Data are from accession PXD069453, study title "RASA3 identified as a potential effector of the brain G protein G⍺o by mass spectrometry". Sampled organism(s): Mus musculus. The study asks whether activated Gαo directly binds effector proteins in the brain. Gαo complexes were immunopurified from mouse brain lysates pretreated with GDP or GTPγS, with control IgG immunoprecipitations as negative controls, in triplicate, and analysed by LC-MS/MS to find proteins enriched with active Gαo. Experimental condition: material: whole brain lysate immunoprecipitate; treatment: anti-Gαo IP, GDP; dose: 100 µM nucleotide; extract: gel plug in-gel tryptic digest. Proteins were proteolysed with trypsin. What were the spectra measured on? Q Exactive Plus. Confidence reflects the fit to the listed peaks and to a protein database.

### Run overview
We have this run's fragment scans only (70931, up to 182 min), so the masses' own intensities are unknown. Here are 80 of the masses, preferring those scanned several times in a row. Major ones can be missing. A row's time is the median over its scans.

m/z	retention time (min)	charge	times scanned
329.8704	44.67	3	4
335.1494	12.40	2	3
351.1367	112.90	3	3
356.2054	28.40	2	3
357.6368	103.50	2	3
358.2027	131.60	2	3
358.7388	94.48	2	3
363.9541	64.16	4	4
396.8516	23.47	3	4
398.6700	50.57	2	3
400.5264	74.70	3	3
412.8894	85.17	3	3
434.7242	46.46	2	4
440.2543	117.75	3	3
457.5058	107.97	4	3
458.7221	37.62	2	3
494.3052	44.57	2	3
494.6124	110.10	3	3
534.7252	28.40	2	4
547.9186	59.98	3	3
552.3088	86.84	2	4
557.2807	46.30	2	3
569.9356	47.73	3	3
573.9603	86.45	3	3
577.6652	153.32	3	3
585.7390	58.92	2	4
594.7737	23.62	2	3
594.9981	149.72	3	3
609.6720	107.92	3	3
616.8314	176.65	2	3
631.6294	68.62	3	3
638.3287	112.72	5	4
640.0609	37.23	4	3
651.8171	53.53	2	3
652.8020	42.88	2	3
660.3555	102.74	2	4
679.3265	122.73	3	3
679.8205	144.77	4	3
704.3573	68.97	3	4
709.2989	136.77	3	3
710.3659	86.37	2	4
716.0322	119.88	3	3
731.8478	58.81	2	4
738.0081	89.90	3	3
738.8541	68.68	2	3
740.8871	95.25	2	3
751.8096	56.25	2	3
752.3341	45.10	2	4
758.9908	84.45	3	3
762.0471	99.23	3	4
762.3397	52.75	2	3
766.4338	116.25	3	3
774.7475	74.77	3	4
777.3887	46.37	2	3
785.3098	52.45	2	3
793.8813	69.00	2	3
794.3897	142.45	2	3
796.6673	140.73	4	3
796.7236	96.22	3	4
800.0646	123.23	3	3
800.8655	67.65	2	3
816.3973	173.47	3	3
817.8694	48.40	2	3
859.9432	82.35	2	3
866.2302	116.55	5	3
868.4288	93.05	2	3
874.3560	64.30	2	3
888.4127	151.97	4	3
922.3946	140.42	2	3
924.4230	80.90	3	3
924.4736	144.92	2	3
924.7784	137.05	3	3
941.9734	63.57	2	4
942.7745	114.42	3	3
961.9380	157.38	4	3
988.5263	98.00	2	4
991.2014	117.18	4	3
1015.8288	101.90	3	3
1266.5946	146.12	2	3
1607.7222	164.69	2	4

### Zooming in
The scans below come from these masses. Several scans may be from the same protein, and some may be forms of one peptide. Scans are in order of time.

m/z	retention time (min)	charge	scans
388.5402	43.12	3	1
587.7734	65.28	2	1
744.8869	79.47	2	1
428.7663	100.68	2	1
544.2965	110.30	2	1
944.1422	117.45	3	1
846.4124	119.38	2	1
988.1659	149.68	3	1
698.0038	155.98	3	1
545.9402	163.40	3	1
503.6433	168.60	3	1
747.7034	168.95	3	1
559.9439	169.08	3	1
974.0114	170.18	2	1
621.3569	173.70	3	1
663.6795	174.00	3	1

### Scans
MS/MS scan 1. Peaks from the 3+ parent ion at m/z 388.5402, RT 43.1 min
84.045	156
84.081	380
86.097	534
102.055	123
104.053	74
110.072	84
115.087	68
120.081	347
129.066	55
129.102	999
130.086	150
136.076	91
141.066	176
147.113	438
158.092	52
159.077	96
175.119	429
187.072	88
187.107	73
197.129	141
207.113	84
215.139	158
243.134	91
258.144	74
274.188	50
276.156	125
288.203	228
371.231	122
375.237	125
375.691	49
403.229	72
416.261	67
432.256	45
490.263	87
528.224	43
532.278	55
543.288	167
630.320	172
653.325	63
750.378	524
Leading candidate: ADVKPYDVTR
Probability: 99%
Fragment matches:
- y(1), 175.119
- y(3), 375.237
- y(4), 490.263
- y(5), 653.325
- y(6), 750.378
- y(6)^2, 375.691
- b(2), 187.072
- y(1)-17, 158.092
- a(2), 159.077
- a(3), 258.144
- immonium K-17, 84.081
- immonium Y, 136.076

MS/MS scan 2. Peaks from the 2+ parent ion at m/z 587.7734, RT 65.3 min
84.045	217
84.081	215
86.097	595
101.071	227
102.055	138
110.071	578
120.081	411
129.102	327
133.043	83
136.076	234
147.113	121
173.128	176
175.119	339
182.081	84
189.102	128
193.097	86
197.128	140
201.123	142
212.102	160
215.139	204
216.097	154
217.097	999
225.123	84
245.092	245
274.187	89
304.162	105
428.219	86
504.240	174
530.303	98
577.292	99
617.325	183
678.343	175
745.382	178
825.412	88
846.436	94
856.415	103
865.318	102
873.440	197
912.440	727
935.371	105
Leading candidate: no peptide assigned

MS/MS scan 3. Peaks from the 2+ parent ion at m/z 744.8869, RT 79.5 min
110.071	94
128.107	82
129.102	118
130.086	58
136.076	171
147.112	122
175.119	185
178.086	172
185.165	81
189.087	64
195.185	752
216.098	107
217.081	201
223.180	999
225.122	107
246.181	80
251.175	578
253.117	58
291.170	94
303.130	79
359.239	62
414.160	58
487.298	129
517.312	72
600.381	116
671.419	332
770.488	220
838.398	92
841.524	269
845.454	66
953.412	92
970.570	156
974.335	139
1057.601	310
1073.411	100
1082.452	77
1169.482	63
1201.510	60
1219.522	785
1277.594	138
Leading candidate: TDSQSEAVAIQAIR
Probability: 99%
Fragment matches:
- y(1), 175.119
- y(3), 359.239
- y(4), 487.298
- y(5), 600.381
- y(6), 671.419
- y(7), 770.488
- y(8), 841.524
- y(9), 970.570
- y(10), 1057.601
- b(2), 217.081
- b(4)-18, 414.160
- a(2), 189.087
- int(SQS), 303.130

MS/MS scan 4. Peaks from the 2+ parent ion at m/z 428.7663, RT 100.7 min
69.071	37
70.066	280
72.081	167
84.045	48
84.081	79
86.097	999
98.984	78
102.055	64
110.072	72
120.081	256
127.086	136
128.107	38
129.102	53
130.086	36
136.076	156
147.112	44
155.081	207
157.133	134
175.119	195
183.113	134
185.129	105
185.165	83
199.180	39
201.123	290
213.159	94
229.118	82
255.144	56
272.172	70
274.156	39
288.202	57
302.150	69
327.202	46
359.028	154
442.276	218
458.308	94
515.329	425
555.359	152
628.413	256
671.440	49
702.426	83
Leading candidate: EVLGGLLR
Probability: 98%
Fragment matches:
- y(1), 175.119
- y(2), 288.202
- y(4), 458.308
- y(5), 515.329
- y(6), 628.413
- b(2), 229.118
- a(1), 102.055
- a(2), 201.123
- int(VL-28), 185.165
- int(VL), 213.159
- int(VLGG), 327.202
- immonium V, 72.081
- immonium E-18, 84.045
- immonium L/I, 86.097

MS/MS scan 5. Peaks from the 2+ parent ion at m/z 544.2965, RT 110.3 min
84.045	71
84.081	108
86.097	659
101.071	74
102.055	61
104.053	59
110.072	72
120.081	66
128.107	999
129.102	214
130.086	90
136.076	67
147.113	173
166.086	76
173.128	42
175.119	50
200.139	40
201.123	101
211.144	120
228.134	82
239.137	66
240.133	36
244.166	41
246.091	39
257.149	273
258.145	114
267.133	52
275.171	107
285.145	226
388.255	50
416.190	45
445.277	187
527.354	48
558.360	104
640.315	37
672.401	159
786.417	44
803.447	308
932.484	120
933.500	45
Leading candidate: unidentified

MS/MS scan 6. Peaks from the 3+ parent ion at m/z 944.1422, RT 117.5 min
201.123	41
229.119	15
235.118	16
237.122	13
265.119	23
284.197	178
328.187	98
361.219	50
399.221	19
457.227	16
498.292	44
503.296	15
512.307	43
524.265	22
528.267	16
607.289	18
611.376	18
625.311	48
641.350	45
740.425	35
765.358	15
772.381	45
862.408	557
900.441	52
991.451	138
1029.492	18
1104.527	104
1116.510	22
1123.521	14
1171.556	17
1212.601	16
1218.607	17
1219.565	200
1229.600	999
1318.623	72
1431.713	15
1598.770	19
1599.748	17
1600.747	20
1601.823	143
Leading candidate: GEIIDPFVEVEVIGLPVDC[Carbamidomethyl]SKEQTR via the M+1 peak
Probability: 50%
Fragment matches:
- y(10), 1219.565
- y(14), 1601.823
- b(5), 528.267
- b(6), 625.311
- b(7), 772.381

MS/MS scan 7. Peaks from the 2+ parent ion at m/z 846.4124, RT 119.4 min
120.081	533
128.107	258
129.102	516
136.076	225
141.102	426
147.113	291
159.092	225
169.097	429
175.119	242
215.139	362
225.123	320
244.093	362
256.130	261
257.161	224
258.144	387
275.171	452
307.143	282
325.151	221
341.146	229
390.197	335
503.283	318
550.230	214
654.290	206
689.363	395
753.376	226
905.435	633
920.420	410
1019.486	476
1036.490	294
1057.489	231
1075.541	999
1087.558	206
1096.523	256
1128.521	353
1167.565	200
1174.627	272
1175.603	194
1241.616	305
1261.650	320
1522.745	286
Leading candidate: unidentified

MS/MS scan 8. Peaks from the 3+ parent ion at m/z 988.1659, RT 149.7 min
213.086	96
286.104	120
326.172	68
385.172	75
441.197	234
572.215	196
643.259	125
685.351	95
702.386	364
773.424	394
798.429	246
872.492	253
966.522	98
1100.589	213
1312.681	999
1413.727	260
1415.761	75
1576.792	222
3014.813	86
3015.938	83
Leading candidate: VSQQELLSVSESVYTPDIDVATAQINR
Probability: 90%
Fragment matches:
- y(6), 702.386
- y(7), 773.424
- y(8), 872.492
- y(12), 1312.681
- y(13), 1413.727
- y(14), 1576.792
- b(6), 685.351
- b(7), 798.429
- b(9)-18, 966.522
- int(PD), 213.086
- int(PDI), 326.172
- int(PDID), 441.197

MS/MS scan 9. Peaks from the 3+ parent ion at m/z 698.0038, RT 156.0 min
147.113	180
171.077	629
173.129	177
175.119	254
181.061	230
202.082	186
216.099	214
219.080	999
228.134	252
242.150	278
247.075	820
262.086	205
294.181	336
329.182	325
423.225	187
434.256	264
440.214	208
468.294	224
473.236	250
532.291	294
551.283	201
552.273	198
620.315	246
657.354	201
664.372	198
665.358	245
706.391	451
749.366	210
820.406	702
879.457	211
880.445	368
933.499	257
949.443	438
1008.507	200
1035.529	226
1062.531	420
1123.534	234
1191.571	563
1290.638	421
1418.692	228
Leading candidate: DMVQSIQVELEAEADKMR
Probability: 99%
Fragment matches:
- y(1), 175.119
- y(3), 434.256
- y(5), 620.315
- y(6), 749.366
- y(7), 820.406
- y(8), 949.443
- y(9), 1062.531
- y(10), 1191.571
- y(11), 1290.638
- y(12), 1418.692
- b(2), 247.075
- a(2), 219.080
- int(QS), 216.099
- int(VQ), 228.134
- int(IQ), 242.150
- int(QSI), 329.182

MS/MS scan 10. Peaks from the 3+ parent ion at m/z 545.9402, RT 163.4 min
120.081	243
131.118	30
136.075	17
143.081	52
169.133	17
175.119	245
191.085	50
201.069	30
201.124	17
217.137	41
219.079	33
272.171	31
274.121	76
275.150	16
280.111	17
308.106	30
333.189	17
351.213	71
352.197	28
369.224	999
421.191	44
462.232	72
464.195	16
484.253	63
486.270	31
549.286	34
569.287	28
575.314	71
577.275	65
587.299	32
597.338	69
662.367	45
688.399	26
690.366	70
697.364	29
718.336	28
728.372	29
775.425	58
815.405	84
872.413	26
Leading candidate: LC[Carbamidomethyl]FVGLMSMIDPPR
Probability: 99%
Fragment matches:
- y(1), 175.119
- y(2), 272.171
- y(3), 369.224
- y(4), 484.253
- y(5), 597.338
- y(6), 728.372
- y(7), 815.405
- b(2), 274.121
- b(3), 421.191
- b(5), 577.275
- b(6), 690.366
- y(3)-18, 351.213
- y(3)-17, 352.197
- a(5), 549.286
- a(6), 662.367
- int(MS-28), 191.085
- int(MS-18), 201.069
- int(MS), 219.079
- int(C[Carbamidomethyl]F-28), 280.111
- int(C[Carbamidomethyl]F), 308.106
- int(C[Carbamidomethyl]FVG), 464.195
- immonium F, 120.081
Likely also present: LMDGSEILSLLESAR/3 at m/z 545.29, with y(3) 333.189, y(4) 462.232, y(5) 575.314, y(6) 688.399, y(7) 775.425

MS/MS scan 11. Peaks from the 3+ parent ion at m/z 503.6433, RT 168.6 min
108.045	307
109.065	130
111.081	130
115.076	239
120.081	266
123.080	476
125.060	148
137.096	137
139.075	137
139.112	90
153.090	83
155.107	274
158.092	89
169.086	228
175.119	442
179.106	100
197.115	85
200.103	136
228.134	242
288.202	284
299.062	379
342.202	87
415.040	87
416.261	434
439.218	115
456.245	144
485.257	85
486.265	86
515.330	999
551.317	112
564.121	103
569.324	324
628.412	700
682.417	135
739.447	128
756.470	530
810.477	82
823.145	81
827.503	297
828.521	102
Leading candidate: QVLDLLAQLVQLR
Probability: 99%
Fragment matches:
- y(1), 175.119
- y(2), 288.202
- y(3), 416.261
- y(4), 515.330
- y(5), 628.412
- y(6), 756.470
- y(7), 827.503
- b(2), 228.134
- b(4), 456.245
- b(5), 569.324
- b(6), 682.417
- y(1)-17, 158.092
- y(6)-17, 739.447
- y(7)-17, 810.477
- b(4)-17, 439.218
- b(5)-18, 551.317
- int(AQ), 200.103
- int(LDL), 342.202

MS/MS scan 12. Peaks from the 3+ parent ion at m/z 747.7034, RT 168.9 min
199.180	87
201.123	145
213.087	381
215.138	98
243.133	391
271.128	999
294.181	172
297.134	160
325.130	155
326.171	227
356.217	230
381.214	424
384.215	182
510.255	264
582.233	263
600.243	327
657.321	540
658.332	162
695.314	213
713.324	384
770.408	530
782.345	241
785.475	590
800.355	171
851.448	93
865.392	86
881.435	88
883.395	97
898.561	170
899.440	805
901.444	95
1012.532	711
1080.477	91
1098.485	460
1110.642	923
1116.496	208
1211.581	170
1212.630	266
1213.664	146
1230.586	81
Leading candidate: [Acetyl]-YHEQLSTQSLIELFESFK
Probability: 80%
Fragment matches:
- y(2), 294.181
- y(3), 381.214
- y(4), 510.255
- y(5), 657.321
- y(6), 770.408
- y(7), 899.440
- y(8), 1012.532
- b(4), 600.243
- b(5), 713.324
- b(6), 800.355
- b(9), 1116.496
- y(7)-18, 881.435
- b(2)-18, 325.130
- b(4)-18, 582.233
- b(5)-18, 695.314
- b(6)-18, 782.345
- b(7)-18, 883.395
- b(9)-18, 1098.485
- b(10)-18, 1211.581
- int(LS), 201.123
- int(IE-28), 215.138
- int(IE), 243.133
- int(LIE), 356.217

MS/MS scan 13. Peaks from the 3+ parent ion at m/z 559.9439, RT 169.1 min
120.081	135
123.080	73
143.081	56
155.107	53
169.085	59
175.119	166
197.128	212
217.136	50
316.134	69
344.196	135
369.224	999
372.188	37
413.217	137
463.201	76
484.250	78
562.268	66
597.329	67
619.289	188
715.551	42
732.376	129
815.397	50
Relative to scan 10, the neutral mass is about 42.01 Da heavier. Recurring here: scan 10's y(1), y(3), y(4), y(5) and y(7). Shifted by that mass: scan 10's b(2) to 316.134, b(3) to 463.201, b(5) to 619.289, b(6) to 732.376.
Leading candidate: [Acetyl]-LC[Carbamidomethyl]FVGLMSMIDPPR
Probability: 90%
Fragment matches:
- y(1), 175.119
- y(3), 369.224
- y(4), 484.250
- y(5), 597.329
- y(7), 815.397
- b(2), 316.134
- b(3), 463.201
- b(4), 562.268
- b(5), 619.289
- b(6), 732.376
- immonium F, 120.081

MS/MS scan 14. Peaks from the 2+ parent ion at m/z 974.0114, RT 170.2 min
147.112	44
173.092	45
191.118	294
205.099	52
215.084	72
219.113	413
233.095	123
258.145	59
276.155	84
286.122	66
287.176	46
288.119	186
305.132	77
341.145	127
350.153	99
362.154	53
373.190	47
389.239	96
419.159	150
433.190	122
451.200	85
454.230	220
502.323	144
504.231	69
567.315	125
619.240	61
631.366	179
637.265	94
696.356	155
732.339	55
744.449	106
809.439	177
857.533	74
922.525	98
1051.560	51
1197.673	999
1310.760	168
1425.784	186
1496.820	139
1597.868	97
Leading candidate: AFMTADLPNELIELLEK
Probability: 99%
Fragment matches:
- y(1), 147.112
- y(2), 276.155
- y(3), 389.239
- y(4), 502.323
- y(5), 631.366
- y(6), 744.449
- y(7), 857.533
- y(10), 1197.673
- y(11), 1310.760
- y(12), 1425.784
- y(13), 1496.820
- y(14), 1597.868
- b(2), 219.113
- b(3), 350.153
- b(4), 451.200
- b(6), 637.265
- y(2)-18, 258.145
- b(4)-18, 433.190
- b(5)-18, 504.231
- b(7)-18, 732.339
- a(2), 191.118
- int(TA), 173.092
- int(MT-28), 205.099
- int(MT-18), 215.084
- int(MT), 233.095
- int(TAD), 288.119
- int(PNE), 341.145
- int(MTAD), 419.159
- int(LPNE), 454.230
- int(PNELI), 567.315
- int(PNELIE), 696.356

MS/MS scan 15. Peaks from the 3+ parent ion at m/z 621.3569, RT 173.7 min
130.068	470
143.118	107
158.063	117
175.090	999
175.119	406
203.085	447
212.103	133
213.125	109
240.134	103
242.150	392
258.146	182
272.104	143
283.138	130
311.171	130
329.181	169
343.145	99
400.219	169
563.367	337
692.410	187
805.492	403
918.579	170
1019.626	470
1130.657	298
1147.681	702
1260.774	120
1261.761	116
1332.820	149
Leading candidate: MASAVAAIQTLLEFLKR
Probability: 99%
Fragment matches:
- y(1), 175.119
- y(4), 563.367
- y(5), 692.410
- y(6), 805.492
- y(7), 918.579
- y(8), 1019.626
- y(9), 1147.681
- y(10), 1260.774
- b(2), 203.085
- y(9)-17, 1130.657
- b(3)-18, 272.104
- b(4)-18, 343.145
- a(2), 175.090
- int(SAV-18), 240.134
- int(IQ), 242.150
- int(SAV), 258.146
- int(ASAV), 329.181

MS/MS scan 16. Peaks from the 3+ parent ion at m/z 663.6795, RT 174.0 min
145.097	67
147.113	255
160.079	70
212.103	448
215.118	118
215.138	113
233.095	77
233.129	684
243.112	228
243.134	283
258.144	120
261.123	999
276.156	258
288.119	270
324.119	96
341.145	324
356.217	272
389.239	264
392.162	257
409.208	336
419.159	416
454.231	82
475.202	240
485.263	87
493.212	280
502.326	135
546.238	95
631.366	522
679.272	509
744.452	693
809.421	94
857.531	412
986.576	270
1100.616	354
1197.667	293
Against scan 14, the neutral mass is about 42.01 Da heavier. The peaks in common include scan 14's y(1), y(2), y(3), y(4), y(5), y(6), y(7) and y(10). Shifted by that mass: that scan's b(2) to 261.123, b(3) to 392.162, b(4) to 493.212, b(6) to 679.272.
Leading candidate: [Acetyl]-AFMTADLPNELIELLEK
Probability: 90%
Fragment matches:
- y(1), 147.113
- y(2), 276.156
- y(3), 389.239
- y(4), 502.326
- y(5), 631.366
- y(6), 744.452
- y(7), 857.531
- y(8), 986.576
- y(9), 1100.616
- y(10), 1197.667
- b(2), 261.123
- b(3), 392.162
- b(4), 493.212
- b(6), 679.272
- y(2)-18, 258.144
- b(2)-18, 243.112
- b(4)-18, 475.202
- b(5)-18, 546.238
- a(2), 233.129
- int(PN), 212.103
- int(EL-28), 215.138
- int(MT), 233.095
- int(EL), 243.134
- int(TAD), 288.119
- int(PNE), 341.145
- int(ELI), 356.217
- int(MTAD), 419.159
- int(LPNE), 454.231
- int(ELIE), 485.263

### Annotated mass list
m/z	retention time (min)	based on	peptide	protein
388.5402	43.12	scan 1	ADVKPYDVTR	Svil
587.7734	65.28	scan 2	unknown	-
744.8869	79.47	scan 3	TDSQSEAVAIQAIR	Agap2
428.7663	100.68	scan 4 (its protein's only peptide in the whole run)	EVLGGLLR	Snx32 (rests on one peptide)
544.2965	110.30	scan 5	unknown	-
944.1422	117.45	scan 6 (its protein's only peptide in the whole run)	GEIIDPFVEVEVIGLPVDC[Carbamidomethyl]SKEQTR via the M+1 peak (uncertain)	Plch2 (or a close relative), if the peptide is right (rests on one peptide)
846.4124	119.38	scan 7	unknown	-
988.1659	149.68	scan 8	VSQQELLSVSESVYTPDIDVATAQINR	Appl2
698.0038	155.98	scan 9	DMVQSIQVELEAEADKMR	Appl2
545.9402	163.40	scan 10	LC[Carbamidomethyl]FVGLMSMIDPPR	Atp1a3 (or a close relative)
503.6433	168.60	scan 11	QVLDLLAQLVQLR	Htt
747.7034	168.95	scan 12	[Acetyl]-YHEQLSTQSLIELFESFK (uncertain)	Cltc, if the peptide is right
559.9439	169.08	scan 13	[Acetyl]-LC[Carbamidomethyl]FVGLMSMIDPPR	Atp1a3 (or a close relative)
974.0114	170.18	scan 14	AFMTADLPNELIELLEK	Cltc
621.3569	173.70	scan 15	MASAVAAIQTLLEFLKR	Eif2b1
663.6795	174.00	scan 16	[Acetyl]-AFMTADLPNELIELLEK	Cltc

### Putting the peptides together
- Scans 8 and 9: 2 peptides of DCC-interacting protein 13-beta (Appl2, Q8K3G9). These scans cover residues 231-275 of its 662 residues.